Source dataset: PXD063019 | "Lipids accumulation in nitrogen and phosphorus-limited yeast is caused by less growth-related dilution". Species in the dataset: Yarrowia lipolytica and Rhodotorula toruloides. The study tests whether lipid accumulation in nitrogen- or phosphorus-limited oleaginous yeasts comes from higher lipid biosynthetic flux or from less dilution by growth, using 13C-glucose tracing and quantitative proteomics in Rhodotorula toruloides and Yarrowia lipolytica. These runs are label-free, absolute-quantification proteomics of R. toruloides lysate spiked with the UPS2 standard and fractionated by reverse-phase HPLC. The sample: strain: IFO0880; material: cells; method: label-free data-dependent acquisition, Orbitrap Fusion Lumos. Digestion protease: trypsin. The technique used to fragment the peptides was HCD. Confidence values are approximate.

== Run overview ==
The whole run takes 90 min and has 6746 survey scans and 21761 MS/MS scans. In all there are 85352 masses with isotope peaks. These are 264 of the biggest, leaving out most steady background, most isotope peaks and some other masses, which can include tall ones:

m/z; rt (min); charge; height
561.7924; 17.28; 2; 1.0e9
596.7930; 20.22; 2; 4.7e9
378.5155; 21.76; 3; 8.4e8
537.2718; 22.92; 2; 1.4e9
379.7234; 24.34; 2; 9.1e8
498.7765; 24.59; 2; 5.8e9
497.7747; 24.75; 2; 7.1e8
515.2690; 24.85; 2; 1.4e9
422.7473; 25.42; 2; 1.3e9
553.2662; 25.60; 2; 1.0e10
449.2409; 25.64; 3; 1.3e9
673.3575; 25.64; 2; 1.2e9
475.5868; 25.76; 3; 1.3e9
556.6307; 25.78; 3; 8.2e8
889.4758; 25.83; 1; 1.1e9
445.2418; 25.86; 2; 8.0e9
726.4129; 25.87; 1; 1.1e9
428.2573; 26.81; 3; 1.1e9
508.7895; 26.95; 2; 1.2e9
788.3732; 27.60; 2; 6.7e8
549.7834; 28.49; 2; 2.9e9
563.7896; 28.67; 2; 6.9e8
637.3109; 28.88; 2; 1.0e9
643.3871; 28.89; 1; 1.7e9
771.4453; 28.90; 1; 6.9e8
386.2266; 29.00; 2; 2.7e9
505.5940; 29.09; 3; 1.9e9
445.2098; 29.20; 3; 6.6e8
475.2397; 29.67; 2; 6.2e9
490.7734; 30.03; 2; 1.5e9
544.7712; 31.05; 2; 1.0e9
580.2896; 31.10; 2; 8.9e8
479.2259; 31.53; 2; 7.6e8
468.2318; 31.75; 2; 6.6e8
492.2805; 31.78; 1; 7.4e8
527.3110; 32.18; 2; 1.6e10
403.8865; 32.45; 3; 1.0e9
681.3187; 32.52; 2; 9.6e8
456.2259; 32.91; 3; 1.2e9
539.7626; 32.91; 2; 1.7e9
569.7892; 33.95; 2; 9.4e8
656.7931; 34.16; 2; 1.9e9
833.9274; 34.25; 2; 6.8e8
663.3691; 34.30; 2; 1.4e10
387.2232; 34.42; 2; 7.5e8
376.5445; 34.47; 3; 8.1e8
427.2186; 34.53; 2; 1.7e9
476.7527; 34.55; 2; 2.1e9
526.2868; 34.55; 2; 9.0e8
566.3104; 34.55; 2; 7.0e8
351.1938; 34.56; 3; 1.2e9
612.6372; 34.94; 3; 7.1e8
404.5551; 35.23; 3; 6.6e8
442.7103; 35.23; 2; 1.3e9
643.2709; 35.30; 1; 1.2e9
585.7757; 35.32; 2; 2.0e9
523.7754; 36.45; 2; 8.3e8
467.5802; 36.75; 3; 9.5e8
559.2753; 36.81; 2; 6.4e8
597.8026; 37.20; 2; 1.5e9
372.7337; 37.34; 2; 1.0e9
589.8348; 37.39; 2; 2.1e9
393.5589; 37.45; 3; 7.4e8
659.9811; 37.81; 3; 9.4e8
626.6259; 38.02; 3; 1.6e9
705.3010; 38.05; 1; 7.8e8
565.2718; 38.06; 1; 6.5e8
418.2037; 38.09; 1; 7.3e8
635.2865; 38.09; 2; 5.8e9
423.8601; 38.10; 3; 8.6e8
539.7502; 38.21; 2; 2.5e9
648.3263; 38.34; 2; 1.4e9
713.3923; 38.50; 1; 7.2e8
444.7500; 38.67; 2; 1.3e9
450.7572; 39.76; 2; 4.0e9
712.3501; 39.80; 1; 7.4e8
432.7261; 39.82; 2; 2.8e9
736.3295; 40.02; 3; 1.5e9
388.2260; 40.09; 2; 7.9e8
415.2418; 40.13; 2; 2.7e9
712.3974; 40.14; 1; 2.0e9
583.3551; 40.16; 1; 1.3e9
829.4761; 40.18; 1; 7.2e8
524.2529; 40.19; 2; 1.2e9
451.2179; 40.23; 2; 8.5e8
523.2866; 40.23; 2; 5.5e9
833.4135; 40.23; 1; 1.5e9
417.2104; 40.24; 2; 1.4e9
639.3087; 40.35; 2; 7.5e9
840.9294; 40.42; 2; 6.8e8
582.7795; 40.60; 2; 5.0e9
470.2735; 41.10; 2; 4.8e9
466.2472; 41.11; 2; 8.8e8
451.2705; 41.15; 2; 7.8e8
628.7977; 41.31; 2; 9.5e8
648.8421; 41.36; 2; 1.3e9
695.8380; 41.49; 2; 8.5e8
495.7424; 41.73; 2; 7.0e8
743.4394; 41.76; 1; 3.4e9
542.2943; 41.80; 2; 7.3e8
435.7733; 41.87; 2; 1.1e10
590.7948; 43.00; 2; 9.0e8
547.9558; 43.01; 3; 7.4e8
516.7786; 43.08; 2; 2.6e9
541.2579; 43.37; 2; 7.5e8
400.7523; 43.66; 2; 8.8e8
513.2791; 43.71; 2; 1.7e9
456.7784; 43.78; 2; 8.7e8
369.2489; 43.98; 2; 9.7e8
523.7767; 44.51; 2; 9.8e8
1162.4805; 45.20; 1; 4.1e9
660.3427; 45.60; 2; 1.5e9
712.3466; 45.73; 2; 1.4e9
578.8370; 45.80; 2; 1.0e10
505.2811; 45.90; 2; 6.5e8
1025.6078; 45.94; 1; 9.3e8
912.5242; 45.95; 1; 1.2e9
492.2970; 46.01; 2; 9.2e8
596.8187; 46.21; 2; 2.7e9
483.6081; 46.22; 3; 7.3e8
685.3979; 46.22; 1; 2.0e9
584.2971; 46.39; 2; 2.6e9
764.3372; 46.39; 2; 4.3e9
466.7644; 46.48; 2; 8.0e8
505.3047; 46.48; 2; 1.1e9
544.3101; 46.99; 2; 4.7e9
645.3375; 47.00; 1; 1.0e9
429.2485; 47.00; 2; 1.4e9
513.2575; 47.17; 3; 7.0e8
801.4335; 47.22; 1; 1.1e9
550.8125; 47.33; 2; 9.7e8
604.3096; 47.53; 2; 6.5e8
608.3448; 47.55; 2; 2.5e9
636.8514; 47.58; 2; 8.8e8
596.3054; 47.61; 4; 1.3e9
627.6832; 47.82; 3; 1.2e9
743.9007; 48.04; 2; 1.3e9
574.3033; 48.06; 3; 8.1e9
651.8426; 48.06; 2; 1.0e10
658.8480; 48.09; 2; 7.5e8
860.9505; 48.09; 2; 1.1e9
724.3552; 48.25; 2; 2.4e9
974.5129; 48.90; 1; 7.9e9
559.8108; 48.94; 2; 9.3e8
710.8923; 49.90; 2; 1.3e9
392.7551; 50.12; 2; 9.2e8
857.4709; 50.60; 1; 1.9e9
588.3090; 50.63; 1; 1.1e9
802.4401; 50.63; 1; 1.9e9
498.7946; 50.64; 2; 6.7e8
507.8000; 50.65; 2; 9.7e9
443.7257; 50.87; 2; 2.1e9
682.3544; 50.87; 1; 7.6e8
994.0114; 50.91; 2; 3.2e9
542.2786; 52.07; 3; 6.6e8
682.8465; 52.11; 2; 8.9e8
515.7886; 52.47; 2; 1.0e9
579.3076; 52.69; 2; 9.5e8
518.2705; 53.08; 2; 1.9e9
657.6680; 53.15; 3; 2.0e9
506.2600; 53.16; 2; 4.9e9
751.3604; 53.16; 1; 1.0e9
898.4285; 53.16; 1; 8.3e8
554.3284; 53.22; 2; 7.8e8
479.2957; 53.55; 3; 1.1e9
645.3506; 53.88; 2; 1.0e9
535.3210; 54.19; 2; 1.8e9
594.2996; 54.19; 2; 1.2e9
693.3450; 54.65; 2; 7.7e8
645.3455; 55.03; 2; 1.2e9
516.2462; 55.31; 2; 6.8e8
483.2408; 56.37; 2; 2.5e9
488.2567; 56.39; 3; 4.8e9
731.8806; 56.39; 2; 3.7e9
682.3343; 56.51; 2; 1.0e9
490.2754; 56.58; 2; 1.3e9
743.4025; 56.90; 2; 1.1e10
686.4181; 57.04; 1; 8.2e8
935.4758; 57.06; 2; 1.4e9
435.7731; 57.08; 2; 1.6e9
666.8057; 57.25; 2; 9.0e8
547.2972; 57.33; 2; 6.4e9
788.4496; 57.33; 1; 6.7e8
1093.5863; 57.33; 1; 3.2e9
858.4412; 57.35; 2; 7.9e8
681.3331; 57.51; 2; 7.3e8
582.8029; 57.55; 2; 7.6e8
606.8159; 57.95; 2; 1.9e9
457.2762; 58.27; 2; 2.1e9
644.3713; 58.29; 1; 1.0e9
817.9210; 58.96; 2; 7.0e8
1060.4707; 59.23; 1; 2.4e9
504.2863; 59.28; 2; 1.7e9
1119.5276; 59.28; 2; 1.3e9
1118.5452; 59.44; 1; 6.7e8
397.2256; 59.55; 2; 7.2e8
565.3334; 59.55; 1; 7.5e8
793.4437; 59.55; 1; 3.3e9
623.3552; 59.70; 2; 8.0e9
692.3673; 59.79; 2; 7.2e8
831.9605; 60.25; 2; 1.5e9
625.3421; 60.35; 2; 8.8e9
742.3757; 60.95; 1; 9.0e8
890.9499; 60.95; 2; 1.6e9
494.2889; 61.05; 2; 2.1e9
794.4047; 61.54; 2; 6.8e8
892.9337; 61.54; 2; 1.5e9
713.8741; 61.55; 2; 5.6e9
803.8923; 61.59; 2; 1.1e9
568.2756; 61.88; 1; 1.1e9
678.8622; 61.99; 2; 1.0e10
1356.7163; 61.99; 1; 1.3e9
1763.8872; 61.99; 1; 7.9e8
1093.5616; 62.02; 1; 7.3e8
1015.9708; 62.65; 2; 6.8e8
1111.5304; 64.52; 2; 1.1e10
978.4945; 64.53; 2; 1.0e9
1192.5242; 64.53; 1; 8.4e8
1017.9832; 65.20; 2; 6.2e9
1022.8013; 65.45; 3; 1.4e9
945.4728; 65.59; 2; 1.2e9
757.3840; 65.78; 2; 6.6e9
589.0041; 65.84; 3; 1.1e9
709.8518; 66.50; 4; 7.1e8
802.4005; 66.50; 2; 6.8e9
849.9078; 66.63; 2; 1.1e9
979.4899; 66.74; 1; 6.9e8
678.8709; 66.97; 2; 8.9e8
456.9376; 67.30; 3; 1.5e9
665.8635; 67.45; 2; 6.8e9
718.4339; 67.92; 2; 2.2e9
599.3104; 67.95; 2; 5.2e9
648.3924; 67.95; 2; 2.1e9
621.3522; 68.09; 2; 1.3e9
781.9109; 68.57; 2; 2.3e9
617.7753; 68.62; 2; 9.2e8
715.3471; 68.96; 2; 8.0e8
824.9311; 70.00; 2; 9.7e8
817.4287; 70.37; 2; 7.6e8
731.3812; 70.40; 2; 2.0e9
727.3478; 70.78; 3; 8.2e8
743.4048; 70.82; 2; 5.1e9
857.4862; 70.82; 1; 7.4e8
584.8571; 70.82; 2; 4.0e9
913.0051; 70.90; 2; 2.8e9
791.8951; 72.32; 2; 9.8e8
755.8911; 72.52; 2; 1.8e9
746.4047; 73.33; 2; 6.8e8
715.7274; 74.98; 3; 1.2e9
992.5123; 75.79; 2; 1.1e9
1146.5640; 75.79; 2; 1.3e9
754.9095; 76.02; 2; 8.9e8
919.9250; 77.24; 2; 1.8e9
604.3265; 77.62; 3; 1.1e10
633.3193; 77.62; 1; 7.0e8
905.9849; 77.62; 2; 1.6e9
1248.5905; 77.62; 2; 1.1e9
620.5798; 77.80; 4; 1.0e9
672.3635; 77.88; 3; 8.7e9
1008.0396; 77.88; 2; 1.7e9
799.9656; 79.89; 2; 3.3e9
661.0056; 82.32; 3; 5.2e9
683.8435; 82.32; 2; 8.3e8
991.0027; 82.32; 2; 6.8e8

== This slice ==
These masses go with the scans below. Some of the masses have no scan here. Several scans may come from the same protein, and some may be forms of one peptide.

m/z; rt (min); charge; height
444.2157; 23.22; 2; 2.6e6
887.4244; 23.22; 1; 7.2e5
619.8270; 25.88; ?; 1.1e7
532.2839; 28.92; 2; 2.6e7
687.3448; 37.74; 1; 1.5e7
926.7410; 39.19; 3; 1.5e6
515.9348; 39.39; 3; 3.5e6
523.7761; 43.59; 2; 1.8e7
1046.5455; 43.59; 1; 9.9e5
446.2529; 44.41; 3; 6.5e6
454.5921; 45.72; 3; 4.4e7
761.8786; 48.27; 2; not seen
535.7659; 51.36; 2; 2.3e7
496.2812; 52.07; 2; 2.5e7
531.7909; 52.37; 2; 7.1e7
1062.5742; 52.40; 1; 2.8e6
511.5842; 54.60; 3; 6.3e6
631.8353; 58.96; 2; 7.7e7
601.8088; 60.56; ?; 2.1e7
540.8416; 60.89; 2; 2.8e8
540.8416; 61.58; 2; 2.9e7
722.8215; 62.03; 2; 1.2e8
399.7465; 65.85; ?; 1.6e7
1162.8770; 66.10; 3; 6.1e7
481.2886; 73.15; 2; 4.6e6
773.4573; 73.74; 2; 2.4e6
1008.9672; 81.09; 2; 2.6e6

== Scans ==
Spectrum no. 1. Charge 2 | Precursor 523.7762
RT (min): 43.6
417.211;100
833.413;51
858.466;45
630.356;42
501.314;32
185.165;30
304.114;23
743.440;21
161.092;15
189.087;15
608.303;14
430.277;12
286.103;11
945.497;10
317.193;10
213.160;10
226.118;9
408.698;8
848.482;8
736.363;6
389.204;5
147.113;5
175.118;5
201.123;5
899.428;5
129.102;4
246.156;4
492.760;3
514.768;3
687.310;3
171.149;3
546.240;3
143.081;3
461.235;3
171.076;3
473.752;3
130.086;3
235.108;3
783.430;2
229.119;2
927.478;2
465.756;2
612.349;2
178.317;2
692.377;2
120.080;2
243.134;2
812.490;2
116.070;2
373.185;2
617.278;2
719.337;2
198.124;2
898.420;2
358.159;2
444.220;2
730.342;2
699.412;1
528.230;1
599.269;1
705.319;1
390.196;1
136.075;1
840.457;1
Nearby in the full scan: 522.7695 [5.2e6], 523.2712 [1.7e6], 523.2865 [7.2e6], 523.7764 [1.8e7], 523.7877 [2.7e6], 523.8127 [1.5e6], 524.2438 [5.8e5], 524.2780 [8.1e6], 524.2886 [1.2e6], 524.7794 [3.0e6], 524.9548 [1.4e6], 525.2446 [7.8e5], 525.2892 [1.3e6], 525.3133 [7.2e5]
Ranked matches:
#1 TSDLEALAAR (confident, 99%)
Interpreted peaks: internal AA = 143.08 | a(2) = 161.09 | b(2)-H2O = 171.08 | y(1) = 175.12 | b(2) = 189.09 | internal DL-CO = 201.12 | internal DL = 229.12 | internal LE = 243.13 | y(2) = 246.16 | b(3)-H2O = 286.10 | b(3) = 304.11 | y(3) = 317.19 | internal DLE = 358.16 | y(4) = 430.28 | y(5) = 501.31 | parent-H2O²⁺ = 514.77 | b(5)-H2O = 528.23 | b(5) = 546.24 | b(6)-H2O = 599.27 | y(6)-H2O = 612.35 | b(6) = 617.28 | y(6) = 630.36 | y(7) = 743.44 | y(8)-H2O = 840.46 | y(8) = 858.47 | y(9) = 945.50

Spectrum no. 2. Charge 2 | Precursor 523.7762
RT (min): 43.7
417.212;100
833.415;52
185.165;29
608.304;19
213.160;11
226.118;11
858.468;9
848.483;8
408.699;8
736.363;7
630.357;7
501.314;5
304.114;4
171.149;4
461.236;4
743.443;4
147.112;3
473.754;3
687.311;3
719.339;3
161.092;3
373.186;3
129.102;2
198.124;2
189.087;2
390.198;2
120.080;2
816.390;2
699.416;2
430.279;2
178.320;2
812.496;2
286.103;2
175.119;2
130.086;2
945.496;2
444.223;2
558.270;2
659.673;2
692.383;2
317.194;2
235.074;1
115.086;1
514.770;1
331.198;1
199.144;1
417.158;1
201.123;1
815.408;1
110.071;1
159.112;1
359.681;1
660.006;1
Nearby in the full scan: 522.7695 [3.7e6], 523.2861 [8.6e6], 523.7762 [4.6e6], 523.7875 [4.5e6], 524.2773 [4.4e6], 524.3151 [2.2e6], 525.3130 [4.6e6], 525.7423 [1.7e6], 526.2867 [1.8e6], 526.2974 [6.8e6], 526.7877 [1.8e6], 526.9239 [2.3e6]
Same precursor as scan 1 and at about the same time. The peaks in common include that scan's y(1), y(3), y(4), y(5), y(6), y(7), y(8) and y(9).
Ranked matches:
#1 TSDLEALAAR (probable, 90%)
Interpreted peaks: a(2) = 161.09 | y(1) = 175.12 | b(2) = 189.09 | b(3)-H2O = 286.10 | b(3) = 304.11 | y(3) = 317.19 | y(4) = 430.28 | y(5) = 501.31 | parent-H2O²⁺ = 514.77 | y(6) = 630.36 | y(7) = 743.44 | y(8) = 858.47 | y(9) = 945.50

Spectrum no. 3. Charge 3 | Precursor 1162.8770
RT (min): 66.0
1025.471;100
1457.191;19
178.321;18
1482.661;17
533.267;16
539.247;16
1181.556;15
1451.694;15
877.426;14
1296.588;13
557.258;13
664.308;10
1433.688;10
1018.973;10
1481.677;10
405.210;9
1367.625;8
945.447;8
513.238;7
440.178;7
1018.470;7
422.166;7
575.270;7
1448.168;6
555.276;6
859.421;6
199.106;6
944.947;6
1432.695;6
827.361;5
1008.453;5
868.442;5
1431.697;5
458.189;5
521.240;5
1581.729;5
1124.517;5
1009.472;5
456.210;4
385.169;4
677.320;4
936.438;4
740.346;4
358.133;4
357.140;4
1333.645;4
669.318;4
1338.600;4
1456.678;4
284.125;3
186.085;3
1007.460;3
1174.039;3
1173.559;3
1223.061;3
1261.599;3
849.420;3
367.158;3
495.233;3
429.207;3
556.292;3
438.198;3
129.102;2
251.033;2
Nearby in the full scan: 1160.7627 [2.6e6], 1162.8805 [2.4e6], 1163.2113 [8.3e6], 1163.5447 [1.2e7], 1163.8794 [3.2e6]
Ranked matches:
#1 EGSTTVPGWHGAASLPEGTAVNADGVPTYMGASGNK (probable, 90%)
Interpreted peaks: y(1)-H2O = 129.10 | internal NA = 186.09 | internal PT = 199.11 | internal PEG = 284.13 | b(4)-H2O = 357.14 | internal NADG = 358.13 | internal PEGT = 385.17 | y(4) = 405.21 | internal PEGTA = 456.21 | b(5)-H2O = 458.19 | y(10)²⁺ = 513.24 | y(6) = 533.27 | internal PEGTAV = 555.28 | b(6)-H2O = 557.26 | b(6) = 575.27 | y(7) = 664.31 | y(8) = 827.36 | b(20)-H2O²⁺ = 944.95 | b(20)-H2O²⁺ iso1 = 945.45 | y(10)-H2O = 1007.46 | y(10)-NH3 = 1008.45 | y(21)-H2O²⁺ = 1009.47 | y(21)²⁺ = 1018.47 | y(21)²⁺ iso1 = 1018.97 | y(10) = 1025.47 | y(12) = 1181.56 | b(26)-NH3²⁺ = 1223.06 | y(13) = 1296.59 | b(14) = 1338.60 | y(14) = 1367.63 | b(15)-H2O = 1433.69 | y(30)-NH3²⁺ = 1448.17 | b(15) = 1451.69 | y(30)²⁺ = 1456.68 | y(15) = 1481.68

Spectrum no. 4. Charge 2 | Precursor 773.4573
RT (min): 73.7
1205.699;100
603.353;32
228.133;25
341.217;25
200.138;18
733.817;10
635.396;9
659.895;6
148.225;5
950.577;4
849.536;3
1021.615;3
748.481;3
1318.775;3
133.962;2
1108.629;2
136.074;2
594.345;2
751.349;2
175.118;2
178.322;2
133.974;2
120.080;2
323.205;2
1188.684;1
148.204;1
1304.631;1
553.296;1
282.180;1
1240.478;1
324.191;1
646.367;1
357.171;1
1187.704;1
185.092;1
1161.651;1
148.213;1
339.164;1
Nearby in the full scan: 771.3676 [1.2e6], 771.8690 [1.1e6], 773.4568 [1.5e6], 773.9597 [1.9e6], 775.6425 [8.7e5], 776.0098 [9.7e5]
Ranked matches:
#1 NLIPSATTLPHLLR (confident, 99%)
Interpreted peaks: y(1) = 175.12 | internal PS = 185.09 | a(2) = 200.14 | b(2) = 228.13 | b(3)-H2O = 323.21 | b(3)-NH3 = 324.19 | b(3) = 341.22 | y(11)-H2O²⁺ = 594.35 | y(11)²⁺ = 603.35 | y(5) = 635.40 | y(12)²⁺ = 659.90 | y(6) = 748.48 | y(7) = 849.54 | y(8) = 950.58 | y(9) = 1021.62 | y(11)-NH3 = 1188.68 | y(11) = 1205.70 | y(12) = 1318.78

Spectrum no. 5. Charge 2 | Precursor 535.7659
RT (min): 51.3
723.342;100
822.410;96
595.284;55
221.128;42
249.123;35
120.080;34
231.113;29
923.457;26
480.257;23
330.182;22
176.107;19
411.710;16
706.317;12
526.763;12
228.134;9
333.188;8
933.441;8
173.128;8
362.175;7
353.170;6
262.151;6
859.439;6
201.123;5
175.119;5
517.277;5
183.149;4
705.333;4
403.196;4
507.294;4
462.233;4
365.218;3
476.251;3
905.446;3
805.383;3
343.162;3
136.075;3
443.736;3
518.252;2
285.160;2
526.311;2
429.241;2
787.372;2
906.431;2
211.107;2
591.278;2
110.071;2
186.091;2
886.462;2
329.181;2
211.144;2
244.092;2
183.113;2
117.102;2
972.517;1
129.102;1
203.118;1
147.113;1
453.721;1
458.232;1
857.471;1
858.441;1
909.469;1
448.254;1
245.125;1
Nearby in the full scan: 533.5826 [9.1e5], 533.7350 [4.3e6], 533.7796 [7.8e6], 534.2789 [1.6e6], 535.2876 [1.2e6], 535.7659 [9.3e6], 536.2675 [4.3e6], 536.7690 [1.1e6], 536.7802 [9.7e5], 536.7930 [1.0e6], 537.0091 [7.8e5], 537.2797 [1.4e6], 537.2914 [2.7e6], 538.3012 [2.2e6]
Ranked matches:
#1 FTVQDFASR (confident, 99%)
Interpreted peaks: imm F = 120.08 | internal TV-CO = 173.13 | y(1) = 175.12 | internal TV-H2O = 183.11 | internal TV = 201.12 | a(2) = 221.13 | internal VQ = 228.13 | b(2)-H2O = 231.11 | internal QD = 244.09 | y(2)-NH3 = 245.13 | b(2) = 249.12 | y(2) = 262.15 | internal TVQ = 329.18 | b(3)-H2O = 330.18 | y(3) = 333.19 | internal VQD = 343.16 | y(6)-H2O²⁺ = 353.17 | y(6)²⁺ = 362.18 | y(7)-NH3²⁺ = 403.20 | y(7)²⁺ = 411.71 | a(4) = 448.25 | y(8)-NH3²⁺ = 453.72 | y(8)²⁺ = 462.23 | b(4) = 476.25 | y(4) = 480.26 | parent-H2O²⁺ = 526.76 | b(5) = 591.28 | y(5) = 595.28 | y(6)-H2O = 705.33 | y(6)-NH3 = 706.32 | y(6) = 723.34 | y(7)-NH3 = 805.38 | y(7) = 822.41 | y(8)-H2O = 905.45 | y(8)-NH3 = 906.43 | y(8) = 923.46

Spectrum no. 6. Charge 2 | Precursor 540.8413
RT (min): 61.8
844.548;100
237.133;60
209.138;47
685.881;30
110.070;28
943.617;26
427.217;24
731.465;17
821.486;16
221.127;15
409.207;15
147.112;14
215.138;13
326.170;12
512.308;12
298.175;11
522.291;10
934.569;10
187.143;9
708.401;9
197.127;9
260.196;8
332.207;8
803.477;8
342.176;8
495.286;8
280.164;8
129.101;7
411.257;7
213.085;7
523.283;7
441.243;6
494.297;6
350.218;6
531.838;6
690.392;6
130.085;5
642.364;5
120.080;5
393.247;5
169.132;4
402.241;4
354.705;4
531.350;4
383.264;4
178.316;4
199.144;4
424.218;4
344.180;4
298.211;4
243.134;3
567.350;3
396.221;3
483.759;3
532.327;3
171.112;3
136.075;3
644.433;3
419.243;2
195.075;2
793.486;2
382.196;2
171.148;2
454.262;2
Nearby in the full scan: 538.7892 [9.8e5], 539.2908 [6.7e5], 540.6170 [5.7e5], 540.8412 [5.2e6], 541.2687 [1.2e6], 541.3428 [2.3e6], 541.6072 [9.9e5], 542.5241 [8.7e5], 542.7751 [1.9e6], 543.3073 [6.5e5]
Ranked matches:
#1 HVLSLGTLIK (confident, 99%)
Interpreted peaks: imm H = 110.07 | y(1)-H2O = 129.10 | y(1)-NH3 = 130.09 | y(1) = 147.11 | internal LG = 171.11 | internal TL-CO = 187.14 | internal TL-H2O = 197.13 | a(2) = 209.14 | internal TL = 215.14 | b(2) = 237.13 | y(2) = 260.20 | b(3)-H2O = 332.21 | b(3) = 350.22 | b(7)²⁺ = 354.71 | b(8)-H2O²⁺ = 402.24 | b(4)-H2O = 419.24 | y(5) = 531.35 | parent-H2O²⁺ = 531.84 | parent-NH3²⁺ = 532.33 | y(6) = 644.43 | b(7)-H2O = 690.39 | b(7) = 708.40 | y(7) = 731.47 | a(8) = 793.49 | b(8)-H2O = 803.48 | b(8) = 821.49 | y(8) = 844.55 | b(9) = 934.57 | y(9) = 943.62

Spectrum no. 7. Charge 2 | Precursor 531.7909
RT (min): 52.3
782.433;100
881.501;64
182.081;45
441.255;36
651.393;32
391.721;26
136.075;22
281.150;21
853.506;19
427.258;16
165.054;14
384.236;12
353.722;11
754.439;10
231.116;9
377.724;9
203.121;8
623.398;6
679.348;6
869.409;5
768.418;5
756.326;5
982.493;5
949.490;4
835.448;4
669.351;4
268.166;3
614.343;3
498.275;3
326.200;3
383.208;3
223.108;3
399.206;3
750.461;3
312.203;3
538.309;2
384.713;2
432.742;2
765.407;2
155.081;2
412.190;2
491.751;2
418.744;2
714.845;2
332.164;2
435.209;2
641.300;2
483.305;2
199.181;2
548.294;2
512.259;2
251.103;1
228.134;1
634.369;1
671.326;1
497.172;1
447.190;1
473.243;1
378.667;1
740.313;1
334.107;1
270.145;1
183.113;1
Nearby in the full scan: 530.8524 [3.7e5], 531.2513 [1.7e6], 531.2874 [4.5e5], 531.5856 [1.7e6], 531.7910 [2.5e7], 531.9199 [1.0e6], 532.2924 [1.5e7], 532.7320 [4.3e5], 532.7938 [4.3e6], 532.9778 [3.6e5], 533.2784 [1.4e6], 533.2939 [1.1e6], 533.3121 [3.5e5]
Ranked matches:
#1 LNRPGIMVY (confident, 99%)
Interpreted peaks: imm Y = 136.08 | internal PG = 155.08 | y(1) = 182.08 | internal MV-CO = 203.12 | b(2) = 228.13 | internal MV = 231.12 | internal PGI = 268.17 | y(2) = 281.15 | b(6)²⁺ = 326.20 | b(7)-NH3²⁺ = 383.21 | b(3) = 384.24 | b(7)²⁺ = 391.72 | internal PGIM = 399.21 | y(3) = 412.19 | b(8)-NH3²⁺ = 432.74 | b(8)²⁺ = 441.26 | internal PGIMV = 498.28 | b(5) = 538.31 | a(6) = 623.40 | b(6)-NH3 = 634.37 | b(6) = 651.39 | y(6) = 679.35 | a(7) = 754.44 | b(7)-NH3 = 765.41 | b(7) = 782.43 | y(7) = 835.45 | a(8) = 853.51 | b(8) = 881.50 | y(8) = 949.49

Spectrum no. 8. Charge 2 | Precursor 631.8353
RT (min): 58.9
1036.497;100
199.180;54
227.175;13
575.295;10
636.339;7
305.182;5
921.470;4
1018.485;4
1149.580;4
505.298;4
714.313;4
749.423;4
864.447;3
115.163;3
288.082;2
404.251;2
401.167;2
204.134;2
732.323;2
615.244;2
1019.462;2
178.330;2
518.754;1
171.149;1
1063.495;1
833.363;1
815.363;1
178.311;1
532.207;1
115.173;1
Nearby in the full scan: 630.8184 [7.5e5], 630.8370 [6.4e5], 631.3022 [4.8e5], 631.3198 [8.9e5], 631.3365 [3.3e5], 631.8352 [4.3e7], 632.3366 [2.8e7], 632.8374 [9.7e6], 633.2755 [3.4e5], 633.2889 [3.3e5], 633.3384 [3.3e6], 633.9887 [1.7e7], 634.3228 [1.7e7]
Ranked matches:
#1 LIN[+0.9840]GDIMTVTGK (confident, 99%)
Interpreted peaks: a(2) = 199.18 | y(2) = 204.13 | b(2) = 227.18 | internal N[+0.9840]GD = 288.08 | y(3) = 305.18 | internal IN[+0.9840]GD = 401.17 | y(4) = 404.25 | y(5) = 505.30 | y(10)²⁺ = 518.75 | y(11)²⁺ = 575.30 | y(6) = 636.34 | y(7) = 749.42 | y(8) = 864.45 | y(9) = 921.47 | y(10)-H2O = 1018.49 | y(10) = 1036.50 | y(11) = 1149.58

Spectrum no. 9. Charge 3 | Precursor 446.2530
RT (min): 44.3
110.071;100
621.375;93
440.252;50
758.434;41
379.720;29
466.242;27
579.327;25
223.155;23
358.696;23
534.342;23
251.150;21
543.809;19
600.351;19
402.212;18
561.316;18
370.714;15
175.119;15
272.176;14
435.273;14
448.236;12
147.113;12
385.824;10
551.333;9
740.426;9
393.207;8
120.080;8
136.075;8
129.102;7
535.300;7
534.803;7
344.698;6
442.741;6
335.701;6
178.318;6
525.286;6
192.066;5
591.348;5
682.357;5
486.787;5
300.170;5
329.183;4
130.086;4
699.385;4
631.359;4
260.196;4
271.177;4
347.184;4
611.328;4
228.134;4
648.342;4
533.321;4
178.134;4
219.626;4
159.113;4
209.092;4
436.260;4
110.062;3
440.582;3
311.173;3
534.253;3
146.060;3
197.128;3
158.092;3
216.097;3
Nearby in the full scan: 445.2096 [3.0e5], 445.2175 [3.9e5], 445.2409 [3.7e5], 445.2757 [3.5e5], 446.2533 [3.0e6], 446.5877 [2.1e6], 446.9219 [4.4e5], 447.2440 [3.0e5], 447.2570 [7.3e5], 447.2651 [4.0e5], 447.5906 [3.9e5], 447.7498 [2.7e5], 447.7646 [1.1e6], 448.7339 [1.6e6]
Ranked matches:
#1 HINTLHSVFLR (confident, 99%)
Interpreted peaks: imm H = 110.07 | imm F = 120.08 | y(1)-NH3 = 158.09 | y(1) = 175.12 | internal NT = 216.10 | a(2) = 223.16 | internal IN = 228.13 | b(2) = 251.15 | y(2)-NH3 = 271.18 | internal INT-H2O = 311.17 | internal INT = 329.18 | b(3)-H2O = 347.18 | b(6)²⁺ = 358.70 | y(6)-H2O²⁺ = 370.71 | y(6)²⁺ = 379.72 | b(7)-H2O²⁺ = 393.21 | b(7)²⁺ = 402.21 | y(3) = 435.27 | y(7)²⁺ = 436.26 | parent-H2O³⁺ = 440.25 | parent-NH3³⁺ = 440.58 | b(8)-H2O²⁺ = 442.74 | b(4)-H2O = 448.24 | b(4) = 466.24 | y(8)²⁺ = 486.79 | b(9)²⁺ = 525.29 | y(4) = 534.34 | y(9)-H2O²⁺ = 534.80 | y(9)-NH3²⁺ = 535.30 | y(9)²⁺ = 543.81 | a(5) = 551.33 | b(5)-H2O = 561.32 | b(5) = 579.33 | y(10)-H2O²⁺ = 591.35 | y(10)²⁺ = 600.35 | y(5) = 621.38 | y(6)-H2O = 740.43 | y(6) = 758.43

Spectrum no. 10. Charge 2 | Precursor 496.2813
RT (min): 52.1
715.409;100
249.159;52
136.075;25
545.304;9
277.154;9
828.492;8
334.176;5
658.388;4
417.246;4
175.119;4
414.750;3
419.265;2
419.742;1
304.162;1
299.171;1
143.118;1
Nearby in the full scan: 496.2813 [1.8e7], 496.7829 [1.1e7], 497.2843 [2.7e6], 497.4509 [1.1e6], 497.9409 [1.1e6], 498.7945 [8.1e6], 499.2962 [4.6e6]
Ranked matches:
#1 YIGLQIER (confident, 99%)
Interpreted peaks: imm Y = 136.08 | y(1) = 175.12 | a(2) = 249.16 | b(2) = 277.15 | internal GLQ = 299.17 | y(2) = 304.16 | b(3) = 334.18 | y(7)²⁺ = 414.75 | y(3) = 417.25 | y(4) = 545.30 | y(5) = 658.39 | y(6) = 715.41 | y(7) = 828.49

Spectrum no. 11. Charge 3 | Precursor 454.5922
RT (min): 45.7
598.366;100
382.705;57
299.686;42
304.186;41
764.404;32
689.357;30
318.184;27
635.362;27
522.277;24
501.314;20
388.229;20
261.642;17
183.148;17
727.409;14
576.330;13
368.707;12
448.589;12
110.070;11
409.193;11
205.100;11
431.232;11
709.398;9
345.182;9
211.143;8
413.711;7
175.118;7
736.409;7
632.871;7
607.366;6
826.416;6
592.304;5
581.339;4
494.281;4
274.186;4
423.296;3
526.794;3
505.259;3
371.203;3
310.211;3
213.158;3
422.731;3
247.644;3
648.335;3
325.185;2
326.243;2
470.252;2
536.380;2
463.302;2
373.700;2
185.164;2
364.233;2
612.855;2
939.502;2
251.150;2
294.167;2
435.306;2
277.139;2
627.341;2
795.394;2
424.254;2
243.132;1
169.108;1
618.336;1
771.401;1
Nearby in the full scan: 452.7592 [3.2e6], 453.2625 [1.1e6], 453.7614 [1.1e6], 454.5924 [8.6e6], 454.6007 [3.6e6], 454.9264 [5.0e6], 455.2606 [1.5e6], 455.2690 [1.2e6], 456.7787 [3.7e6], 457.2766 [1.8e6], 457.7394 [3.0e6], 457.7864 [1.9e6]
Ranked matches:
#1 HRDLLEPLNVR (confident, 99%)
Interpreted peaks: imm H = 110.07 | y(1) = 175.12 | internal PL-CO = 183.15 | b(3)²⁺ = 205.10 | internal PL = 211.14 | internal LE = 243.13 | b(4)²⁺ = 261.64 | y(2) = 274.19 | b(2)-NH3 = 277.14 | b(2) = 294.17 | y(5)²⁺ = 299.69 | b(5)²⁺ = 318.18 | internal PLN = 325.19 | y(3)-NH3 = 371.20 | b(6)-H2O²⁺ = 373.70 | b(6)²⁺ = 382.71 | y(3) = 388.23 | b(3) = 409.19 | internal PLNV = 424.25 | b(7)²⁺ = 431.23 | parent-H2O³⁺ = 448.59 | a(4) = 494.28 | y(4) = 501.31 | b(4) = 522.28 | y(5)-NH3 = 581.34 | y(5) = 598.37 | a(5) = 607.37 | y(10)²⁺ = 612.86 | b(5)-NH3 = 618.34 | b(5) = 635.36 | y(6)-H2O = 709.40 | y(6) = 727.41 | a(6) = 736.41 | b(6) = 764.40

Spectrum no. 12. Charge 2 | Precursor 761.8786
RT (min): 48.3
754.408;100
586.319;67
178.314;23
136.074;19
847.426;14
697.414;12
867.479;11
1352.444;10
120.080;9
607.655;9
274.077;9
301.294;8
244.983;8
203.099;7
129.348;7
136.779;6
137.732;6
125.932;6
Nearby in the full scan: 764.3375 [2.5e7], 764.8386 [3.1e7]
Ranked matches:
#1 FGYSSNIPAPPSASK (possible, 60%)
#2 anything else (possible, 40%)
Interpreted peaks: imm F = 120.08 | imm Y = 136.07 | y(6) = 586.32 | y(8) = 754.41 | y(9) = 867.48

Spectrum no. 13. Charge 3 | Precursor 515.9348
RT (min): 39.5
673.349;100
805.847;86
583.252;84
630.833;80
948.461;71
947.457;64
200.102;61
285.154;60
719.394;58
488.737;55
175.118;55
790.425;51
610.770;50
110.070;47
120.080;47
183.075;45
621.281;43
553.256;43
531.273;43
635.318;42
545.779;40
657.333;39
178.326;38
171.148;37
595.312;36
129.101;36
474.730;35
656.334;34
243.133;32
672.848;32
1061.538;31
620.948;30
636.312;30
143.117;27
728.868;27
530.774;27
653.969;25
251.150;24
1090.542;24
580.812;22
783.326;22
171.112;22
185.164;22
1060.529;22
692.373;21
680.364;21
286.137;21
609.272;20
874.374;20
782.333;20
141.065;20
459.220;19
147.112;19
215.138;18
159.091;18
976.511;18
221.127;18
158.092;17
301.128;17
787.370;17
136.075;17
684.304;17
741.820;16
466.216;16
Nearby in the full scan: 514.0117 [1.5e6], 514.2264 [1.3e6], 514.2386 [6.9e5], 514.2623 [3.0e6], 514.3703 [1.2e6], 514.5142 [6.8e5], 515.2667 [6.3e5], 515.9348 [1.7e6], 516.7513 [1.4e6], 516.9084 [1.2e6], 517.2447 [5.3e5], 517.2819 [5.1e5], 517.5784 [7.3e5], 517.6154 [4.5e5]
Ranked matches:
#1 ADVAVNWAGGLHHAK (confident, 99%)
Interpreted peaks: imm H = 110.07 | y(1)-H2O = 129.10 | y(1) = 147.11 | imm W = 159.09 | internal AVN = 285.15 | b(3) = 286.14 | y(10)²⁺ = 545.78 | b(6)-NH3 = 553.26 | y(11)²⁺ = 595.31 | y(12)²⁺ = 630.83 | y(13)²⁺ = 680.36 | y(7) = 719.39 | y(14)-H2O²⁺ = 728.87 | y(8) = 790.43 | y(9) = 976.51 | y(10) = 1090.54

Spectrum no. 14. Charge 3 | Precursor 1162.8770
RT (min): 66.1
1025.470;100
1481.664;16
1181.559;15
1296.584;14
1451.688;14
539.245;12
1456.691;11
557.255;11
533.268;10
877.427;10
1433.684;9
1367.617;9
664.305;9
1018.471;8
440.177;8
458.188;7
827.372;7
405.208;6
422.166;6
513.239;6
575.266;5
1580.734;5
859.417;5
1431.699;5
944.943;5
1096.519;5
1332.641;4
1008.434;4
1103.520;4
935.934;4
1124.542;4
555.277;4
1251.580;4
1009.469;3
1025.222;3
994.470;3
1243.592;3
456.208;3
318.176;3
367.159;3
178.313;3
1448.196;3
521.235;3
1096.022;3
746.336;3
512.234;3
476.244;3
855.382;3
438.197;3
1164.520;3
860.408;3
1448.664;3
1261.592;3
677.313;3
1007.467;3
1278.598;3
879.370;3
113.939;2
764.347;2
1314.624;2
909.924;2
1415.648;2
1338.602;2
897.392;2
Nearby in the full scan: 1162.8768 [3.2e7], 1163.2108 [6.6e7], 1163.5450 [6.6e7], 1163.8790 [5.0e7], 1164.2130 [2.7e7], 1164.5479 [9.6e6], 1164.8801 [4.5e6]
Same precursor as scan 3 and at about the same time. Recurring here: that scan's y(10), y(10)²⁺, y(12), y(13), y(14), y(15), y(21)²⁺ and y(30)²⁺.
Ranked matches:
#1 EGSTTVPGWHGAASLPEGTAVNADGVPTYMGASGNK (probable, 90%)
Interpreted peaks: y(3) = 318.18 | y(4) = 405.21 | internal PEGTA = 456.21 | b(5)-H2O = 458.19 | y(5) = 476.24 | y(10)²⁺ = 513.24 | y(6) = 533.27 | internal PEGTAV = 555.28 | b(6)-H2O = 557.26 | b(6) = 575.27 | y(7) = 664.31 | y(8) = 827.37 | b(20)-H2O²⁺ = 944.94 | b(21)-H2O²⁺ = 994.47 | y(10)-H2O = 1007.47 | y(10)-NH3 = 1008.43 | y(21)-H2O²⁺ = 1009.47 | y(21)²⁺ = 1018.47 | y(10) = 1025.47 | b(23)²⁺ = 1096.02 | b(23)²⁺ iso1 = 1096.52 | y(11) = 1124.54 | y(12)-NH3 = 1164.52 | y(12) = 1181.56 | b(13) = 1251.58 | y(13) = 1296.58 | b(14) = 1338.60 | y(14) = 1367.62 | b(15)-H2O = 1433.68 | b(15) = 1451.69 | y(30)²⁺ = 1456.69 | y(15) = 1481.66 | y(16) = 1580.73

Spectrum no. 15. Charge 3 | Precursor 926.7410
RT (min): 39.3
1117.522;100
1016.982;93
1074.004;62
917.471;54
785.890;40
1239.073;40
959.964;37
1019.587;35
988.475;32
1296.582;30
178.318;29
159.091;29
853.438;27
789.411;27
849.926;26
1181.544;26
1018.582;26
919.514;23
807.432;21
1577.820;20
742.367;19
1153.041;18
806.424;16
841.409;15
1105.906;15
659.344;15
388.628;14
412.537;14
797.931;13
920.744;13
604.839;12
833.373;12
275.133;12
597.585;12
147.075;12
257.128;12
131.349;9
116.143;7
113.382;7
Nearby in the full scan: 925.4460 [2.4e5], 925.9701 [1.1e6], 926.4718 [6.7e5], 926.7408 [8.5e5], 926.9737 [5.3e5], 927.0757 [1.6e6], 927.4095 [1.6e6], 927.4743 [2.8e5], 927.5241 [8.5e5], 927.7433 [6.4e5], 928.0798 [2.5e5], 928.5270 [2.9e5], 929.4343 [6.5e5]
Ranked matches:
#1 WDDGASNGGGYQSPSAEYERPQGPPR (probable, 90%)
Interpreted peaks: imm W = 159.09 | y(13)²⁺ = 742.37 | y(14)²⁺ = 785.89 | y(15)-NH3²⁺ = 841.41 | y(15)²⁺ = 849.93 | parent-H2O³⁺ = 920.74 | y(17)²⁺ = 959.96 | y(18)²⁺ = 988.48 | y(19)²⁺ = 1016.98 | y(20)²⁺ = 1074.00 | y(21)²⁺ = 1117.52 | y(22)²⁺ = 1153.04 | y(23)²⁺ = 1181.54 | y(24)²⁺ = 1239.07 | y(25)²⁺ = 1296.58

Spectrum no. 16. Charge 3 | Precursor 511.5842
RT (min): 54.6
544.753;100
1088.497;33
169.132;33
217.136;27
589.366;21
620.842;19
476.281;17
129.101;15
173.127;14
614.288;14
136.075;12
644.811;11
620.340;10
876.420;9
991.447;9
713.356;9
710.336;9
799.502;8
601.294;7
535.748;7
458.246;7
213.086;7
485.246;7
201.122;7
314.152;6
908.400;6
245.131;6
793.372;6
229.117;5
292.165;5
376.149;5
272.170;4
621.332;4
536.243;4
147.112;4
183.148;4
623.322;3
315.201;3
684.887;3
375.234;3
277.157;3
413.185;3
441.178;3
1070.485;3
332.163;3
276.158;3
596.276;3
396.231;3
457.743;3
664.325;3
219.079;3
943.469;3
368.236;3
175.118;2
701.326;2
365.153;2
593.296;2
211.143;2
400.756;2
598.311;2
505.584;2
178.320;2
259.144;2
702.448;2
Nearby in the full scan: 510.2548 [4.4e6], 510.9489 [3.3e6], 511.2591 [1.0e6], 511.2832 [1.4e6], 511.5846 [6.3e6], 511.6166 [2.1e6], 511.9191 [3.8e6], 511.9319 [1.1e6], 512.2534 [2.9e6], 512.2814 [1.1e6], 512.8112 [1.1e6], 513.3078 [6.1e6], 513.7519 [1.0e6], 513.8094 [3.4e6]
Ranked matches:
#1 LMSLPDYVESNHK (confident, 99%)
Interpreted peaks: y(1)-H2O = 129.10 | imm Y = 136.08 | y(1) = 147.11 | internal SL-CO = 173.13 | internal LP-CO = 183.15 | internal SL = 201.12 | internal LP = 211.14 | internal PD = 213.09 | a(2) = 217.14 | internal MS = 219.08 | internal VE = 229.12 | b(2) = 245.13 | b(3)-H2O = 314.15 | b(3) = 332.16 | internal PDY = 376.15 | y(4) = 485.25 | parent-H2O³⁺ = 505.58 | y(9)-H2O²⁺ = 535.75 | y(9)-NH3²⁺ = 536.24 | y(9)²⁺ = 544.75 | y(5)-H2O = 596.28 | y(10)²⁺ = 601.29 | y(5) = 614.29 | y(11)²⁺ = 644.81 | y(12)-H2O²⁺ = 701.33 | y(12)²⁺ = 710.34 | y(6) = 713.36 | y(7) = 876.42 | y(8) = 991.45 | y(9)-H2O = 1070.49 | y(9) = 1088.50

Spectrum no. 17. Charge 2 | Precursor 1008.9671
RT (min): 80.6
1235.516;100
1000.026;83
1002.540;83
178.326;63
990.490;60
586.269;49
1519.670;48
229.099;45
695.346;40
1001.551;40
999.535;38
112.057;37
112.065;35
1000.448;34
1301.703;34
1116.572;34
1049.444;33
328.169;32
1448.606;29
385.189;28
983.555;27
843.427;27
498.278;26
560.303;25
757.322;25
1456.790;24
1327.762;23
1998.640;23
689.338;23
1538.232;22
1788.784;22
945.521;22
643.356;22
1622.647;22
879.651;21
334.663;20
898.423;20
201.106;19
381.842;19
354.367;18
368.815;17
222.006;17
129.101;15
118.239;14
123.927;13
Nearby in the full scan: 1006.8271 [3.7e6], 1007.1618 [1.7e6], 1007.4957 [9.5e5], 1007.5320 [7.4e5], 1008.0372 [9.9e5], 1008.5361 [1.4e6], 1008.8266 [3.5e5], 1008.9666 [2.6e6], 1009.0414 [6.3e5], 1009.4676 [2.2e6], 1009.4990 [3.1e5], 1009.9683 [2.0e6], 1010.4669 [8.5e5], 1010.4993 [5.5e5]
Ranked matches:
#1 PMVGIANVWYEGNPC[+125.0477]NK (confident, 99%)
Interpreted peaks: y(1)-H2O = 129.10 | a(2) = 201.11 | b(2) = 229.10 | b(3) = 328.17 | b(4) = 385.19 | b(5) = 498.28 | y(4) = 586.27 | y(6) = 757.32 | parent-NH3²⁺ = 1000.45 | y(8) = 1049.44 | y(9) = 1235.52 | y(11) = 1448.61 | y(12) = 1519.67

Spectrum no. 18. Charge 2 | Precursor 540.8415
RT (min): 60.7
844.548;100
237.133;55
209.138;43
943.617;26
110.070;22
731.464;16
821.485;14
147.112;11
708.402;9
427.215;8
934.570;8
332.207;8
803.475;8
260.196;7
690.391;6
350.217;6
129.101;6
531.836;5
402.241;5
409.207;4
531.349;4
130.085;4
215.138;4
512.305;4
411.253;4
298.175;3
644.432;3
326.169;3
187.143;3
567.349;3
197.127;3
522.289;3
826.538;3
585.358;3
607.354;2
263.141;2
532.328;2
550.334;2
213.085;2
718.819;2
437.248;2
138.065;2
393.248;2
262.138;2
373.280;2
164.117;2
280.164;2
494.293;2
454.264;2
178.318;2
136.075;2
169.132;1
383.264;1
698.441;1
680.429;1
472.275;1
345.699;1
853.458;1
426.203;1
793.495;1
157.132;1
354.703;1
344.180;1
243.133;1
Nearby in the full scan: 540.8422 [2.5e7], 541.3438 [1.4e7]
The same precursor as scan 6. The peaks in common include that scan's b(9), y(1), y(2), y(5), y(6), y(7), y(8) and y(9).
Ranked matches:
#1 HVLSLGTLIK (confident, 99%)
Interpreted peaks: imm H = 110.07 | y(1)-H2O = 129.10 | y(1)-NH3 = 130.09 | y(1) = 147.11 | internal TL-CO = 187.14 | internal TL-H2O = 197.13 | a(2) = 209.14 | internal TL = 215.14 | b(2) = 237.13 | y(2) = 260.20 | b(3)-H2O = 332.21 | b(7)-H2O²⁺ = 345.70 | b(3) = 350.22 | b(7)²⁺ = 354.70 | y(3) = 373.28 | b(8)-H2O²⁺ = 402.24 | b(4) = 437.25 | y(5) = 531.35 | parent-H2O²⁺ = 531.84 | parent-NH3²⁺ = 532.33 | b(5) = 550.33 | b(6) = 607.35 | y(6) = 644.43 | b(7)-H2O = 690.39 | b(7) = 708.40 | y(7) = 731.46 | a(8) = 793.50 | b(8)-H2O = 803.48 | b(8) = 821.49 | y(8)-H2O = 826.54 | y(8) = 844.55 | b(9) = 934.57 | y(9) = 943.62

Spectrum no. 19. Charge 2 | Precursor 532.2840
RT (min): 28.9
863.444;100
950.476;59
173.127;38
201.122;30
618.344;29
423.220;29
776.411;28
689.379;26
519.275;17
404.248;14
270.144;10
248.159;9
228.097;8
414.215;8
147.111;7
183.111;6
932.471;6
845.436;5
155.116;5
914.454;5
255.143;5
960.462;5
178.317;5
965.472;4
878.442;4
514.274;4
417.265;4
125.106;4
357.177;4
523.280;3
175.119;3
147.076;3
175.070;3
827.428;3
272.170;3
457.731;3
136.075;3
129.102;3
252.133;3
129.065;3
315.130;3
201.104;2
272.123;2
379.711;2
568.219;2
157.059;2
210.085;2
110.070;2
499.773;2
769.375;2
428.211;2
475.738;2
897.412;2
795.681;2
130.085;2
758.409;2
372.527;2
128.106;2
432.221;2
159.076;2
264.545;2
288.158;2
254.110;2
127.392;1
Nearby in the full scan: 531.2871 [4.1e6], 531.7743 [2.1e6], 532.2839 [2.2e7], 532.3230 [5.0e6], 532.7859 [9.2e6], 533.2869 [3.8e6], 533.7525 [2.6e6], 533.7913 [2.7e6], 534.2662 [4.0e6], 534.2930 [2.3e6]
Ranked matches:
#1 LSSSAVDGVTK (confident, 99%)
Interpreted peaks: y(1)-H2O = 129.10 | y(1)-NH3 = 130.09 | internal SS-CO = 147.08 | y(1) = 147.11 | internal SS-H2O = 157.06 | internal SA = 159.08 | a(2) = 173.13 | internal SS = 175.07 | b(2)-H2O = 183.11 | b(2) = 201.12 | y(2) = 248.16 | b(3)-H2O = 270.14 | internal VDG = 272.12 | b(3) = 288.16 | b(4)-H2O = 357.18 | y(4) = 404.25 | y(9)-H2O²⁺ = 423.22 | b(5)-H2O = 428.21 | y(9)²⁺ = 432.22 | y(10)²⁺ = 475.74 | y(5) = 519.28 | parent-H2O²⁺ = 523.28 | y(6) = 618.34 | y(7) = 689.38 | y(8)-H2O = 758.41 | y(8) = 776.41 | y(9)-H2O = 845.44 | y(9) = 863.44 | y(10)-H2O = 932.47 | y(10) = 950.48

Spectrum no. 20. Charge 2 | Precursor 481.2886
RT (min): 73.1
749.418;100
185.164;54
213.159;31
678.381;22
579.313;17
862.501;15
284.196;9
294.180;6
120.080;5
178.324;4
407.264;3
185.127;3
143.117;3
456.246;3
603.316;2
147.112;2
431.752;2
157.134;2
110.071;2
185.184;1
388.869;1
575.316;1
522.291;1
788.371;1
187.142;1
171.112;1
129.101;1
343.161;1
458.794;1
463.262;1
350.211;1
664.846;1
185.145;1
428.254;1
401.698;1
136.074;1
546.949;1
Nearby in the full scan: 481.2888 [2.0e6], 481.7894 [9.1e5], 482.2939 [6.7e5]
Ranked matches: no reliable match

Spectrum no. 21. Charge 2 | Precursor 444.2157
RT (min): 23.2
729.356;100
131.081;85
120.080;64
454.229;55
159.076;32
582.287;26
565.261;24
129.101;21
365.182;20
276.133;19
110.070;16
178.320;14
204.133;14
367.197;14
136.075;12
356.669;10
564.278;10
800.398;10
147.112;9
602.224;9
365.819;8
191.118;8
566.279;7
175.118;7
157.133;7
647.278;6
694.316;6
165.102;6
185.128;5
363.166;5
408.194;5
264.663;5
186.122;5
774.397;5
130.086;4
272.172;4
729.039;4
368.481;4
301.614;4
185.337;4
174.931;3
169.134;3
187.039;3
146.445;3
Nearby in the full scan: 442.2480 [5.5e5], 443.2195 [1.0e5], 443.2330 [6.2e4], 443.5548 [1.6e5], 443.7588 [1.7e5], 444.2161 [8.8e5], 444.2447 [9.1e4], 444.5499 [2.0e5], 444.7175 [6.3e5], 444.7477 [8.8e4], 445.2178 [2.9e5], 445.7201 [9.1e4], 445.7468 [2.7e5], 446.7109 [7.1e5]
Ranked matches:
#1 SAFQSYGK (confident, 99%)
Interpreted peaks: imm F = 120.08 | y(1)-H2O = 129.10 | y(1)-NH3 = 130.09 | a(2) = 131.08 | imm Y = 136.08 | y(1) = 147.11 | b(2) = 159.08 | y(2)-H2O = 186.12 | y(2) = 204.13 | internal FQ = 276.13 | y(6)-NH3²⁺ = 356.67 | internal FQS = 363.17 | y(6)²⁺ = 365.18 | y(3) = 367.20 | y(4) = 454.23 | y(5)-H2O = 564.28 | y(5)-NH3 = 565.26 | y(5) = 582.29 | y(6) = 729.36 | y(7) = 800.40

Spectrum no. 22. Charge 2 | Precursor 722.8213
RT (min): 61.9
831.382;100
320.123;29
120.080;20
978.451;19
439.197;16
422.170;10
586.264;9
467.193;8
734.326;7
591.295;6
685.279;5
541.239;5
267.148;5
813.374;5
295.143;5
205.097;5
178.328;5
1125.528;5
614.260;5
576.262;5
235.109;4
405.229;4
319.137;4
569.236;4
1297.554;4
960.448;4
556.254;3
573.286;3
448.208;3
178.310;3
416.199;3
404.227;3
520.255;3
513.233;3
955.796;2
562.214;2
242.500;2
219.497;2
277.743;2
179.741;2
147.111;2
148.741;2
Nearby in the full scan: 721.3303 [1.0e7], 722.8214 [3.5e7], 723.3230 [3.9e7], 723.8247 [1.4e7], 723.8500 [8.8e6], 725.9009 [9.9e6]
Ranked matches:
#1 FGDFFPGTGAEGDK (confident, 99%)
Interpreted peaks: imm F = 120.08 | y(1) = 147.11 | b(2) = 205.10 | internal FF-CO = 267.15 | internal FF = 295.14 | b(3) = 320.12 | y(9)²⁺ = 416.20 | a(4) = 439.20 | y(4) = 448.21 | b(4) = 467.19 | internal PGTGAE = 513.23 | y(6) = 576.26 | a(5) = 586.26 | b(5) = 614.26 | y(8) = 734.33 | y(9)-H2O = 813.37 | y(9) = 831.38 | y(10)-H2O = 960.45 | y(10) = 978.45 | y(11) = 1125.53 | y(13) = 1297.55

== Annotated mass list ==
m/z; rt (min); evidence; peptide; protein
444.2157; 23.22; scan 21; SAFQSYGK; dihydroxy-acid dehydratase (A0A061AD56)
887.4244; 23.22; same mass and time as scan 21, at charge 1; SAFQSYGK; dihydroxy-acid dehydratase (A0A061AD56)
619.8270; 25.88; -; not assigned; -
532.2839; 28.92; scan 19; LSSSAVDGVTK; BY PROTMAP: gi|472580947|gb|EMS18708.1| RNA binding protein Nrd1 [Rhodosporidium toruloides NP11] gi|647402671|emb|CDR48885.1| RHTO0S21e00958g1_1 [Rhodosporidium toruloides] (A0A0K3CGQ8)
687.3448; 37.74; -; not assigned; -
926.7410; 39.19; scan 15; WDDGASNGGGYQSPSAEYERPQGPPR; BY PROTMAP: gi|472580947|gb|EMS18708.1| RNA binding protein Nrd1 [Rhodosporidium toruloides NP11] gi|647402671|emb|CDR48885.1| RHTO0S21e00958g1_1 [Rhodosporidium toruloides] (A0A0K3CGQ8)
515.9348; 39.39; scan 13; ADVAVNWAGGLHHAK; histone deacetylase (A0A2T0A5N9)
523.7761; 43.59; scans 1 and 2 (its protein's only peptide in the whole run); TSDLEALAAR; RHTO0S10e01442g1_1 (A0A061B4T3) (rests on one peptide)
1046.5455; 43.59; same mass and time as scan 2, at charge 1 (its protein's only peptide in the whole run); TSDLEALAAR; RHTO0S10e01442g1_1 (A0A061B4T3) (rests on one peptide)
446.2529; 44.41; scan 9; HINTLHSVFLR; RHTO0S02e07602g1_1 (A0A061AGZ6)
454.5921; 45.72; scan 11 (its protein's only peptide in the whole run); HRDLLEPLNVR; Cytidyltransferase-like domain-containing protein (A0A2T0A996) (rests on one peptide)
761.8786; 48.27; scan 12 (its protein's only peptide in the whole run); FGYSSNIPAPPSASK (uncertain); Cell wall surface anchor family protein (A0A0K3CQ97), if the peptide is right (rests on one peptide)
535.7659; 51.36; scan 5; FTVQDFASR; RNA helicase (A0A0K3CLZ7)
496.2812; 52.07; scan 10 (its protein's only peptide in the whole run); YIGLQIER; Poly(A) polymerase (A0A0K3CPF2) (rests on one peptide)
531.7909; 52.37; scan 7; LNRPGIMVY; dihydroxy-acid dehydratase (A0A061AD56)
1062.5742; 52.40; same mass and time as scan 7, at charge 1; LNRPGIMVY; dihydroxy-acid dehydratase (A0A061AD56)
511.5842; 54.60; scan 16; LMSLPDYVESNHK; RNA helicase (A0A0K3CLZ7)
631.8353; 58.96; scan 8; LIN[+0.9840]GDIMTVTGK; dihydroxy-acid dehydratase (A0A061AD56)
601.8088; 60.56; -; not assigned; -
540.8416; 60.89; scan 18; HVLSLGTLIK; a variant or close relative of dihydroxy-acid dehydratase (A0A061AD56)
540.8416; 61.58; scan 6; HVLSLGTLIK; a variant or close relative of dihydroxy-acid dehydratase (A0A061AD56)
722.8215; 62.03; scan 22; FGDFFPGTGAEGDK; histone deacetylase (A0A2T0A5N9)
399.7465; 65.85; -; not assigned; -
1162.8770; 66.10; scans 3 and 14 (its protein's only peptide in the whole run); EGSTTVPGWHGAASLPEGTAVNADGVPTYMGASGNK; MFS monosaccharide transporter (A0A511KMA7) (rests on one peptide)
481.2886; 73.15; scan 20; not assigned; -
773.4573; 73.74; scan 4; NLIPSATTLPHLLR; RHTO0S02e07602g1_1 (A0A061AGZ6)
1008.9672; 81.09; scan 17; PMVGIANVWYEGNPC[+125.0477]NK; dihydroxy-acid dehydratase (A0A061AD56)

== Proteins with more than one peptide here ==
- Scans 4 and 9: 2 peptides of RHTO0S02e07602g1_1 (RHTO0S_02e07602g, A0A061AGZ6). These scans cover residues 44-54 and 256-269 of its 959 residues.
- Scans 5 and 16: 2 peptides of RNA helicase (FGENESH: predicted gene_14.90, A0A0K3CLZ7). These scans cover residues 156-164 and 678-690 of its 942 residues.
- Scans 6, 7, 8, 17, 18 and 21: 5 peptides of dihydroxy-acid dehydratase (RHTO0S_01e00188g, A0A061AD56) or of its close relatives.
- Scans 13 and 22: 2 peptides of histone deacetylase (AAT19DRAFT_16078, A0A2T0A5N9). These scans cover residues 140-154 and 212-225 of its 572 residues.
- Scans 15 and 19: 2 peptides of BY PROTMAP: gi|472580947|gb|EMS18708.1| RNA binding protein Nrd1 [Rhodosporidium toruloides NP11] gi|647402671|emb|CDR48885.1| RHTO0S21e00958g1_1 [Rhodosporidium toruloides] (FGENESH: predicted gene_9.81, A0A0K3CGQ8). These scans cover residues 20-30 and 392-417 of its 622 residues.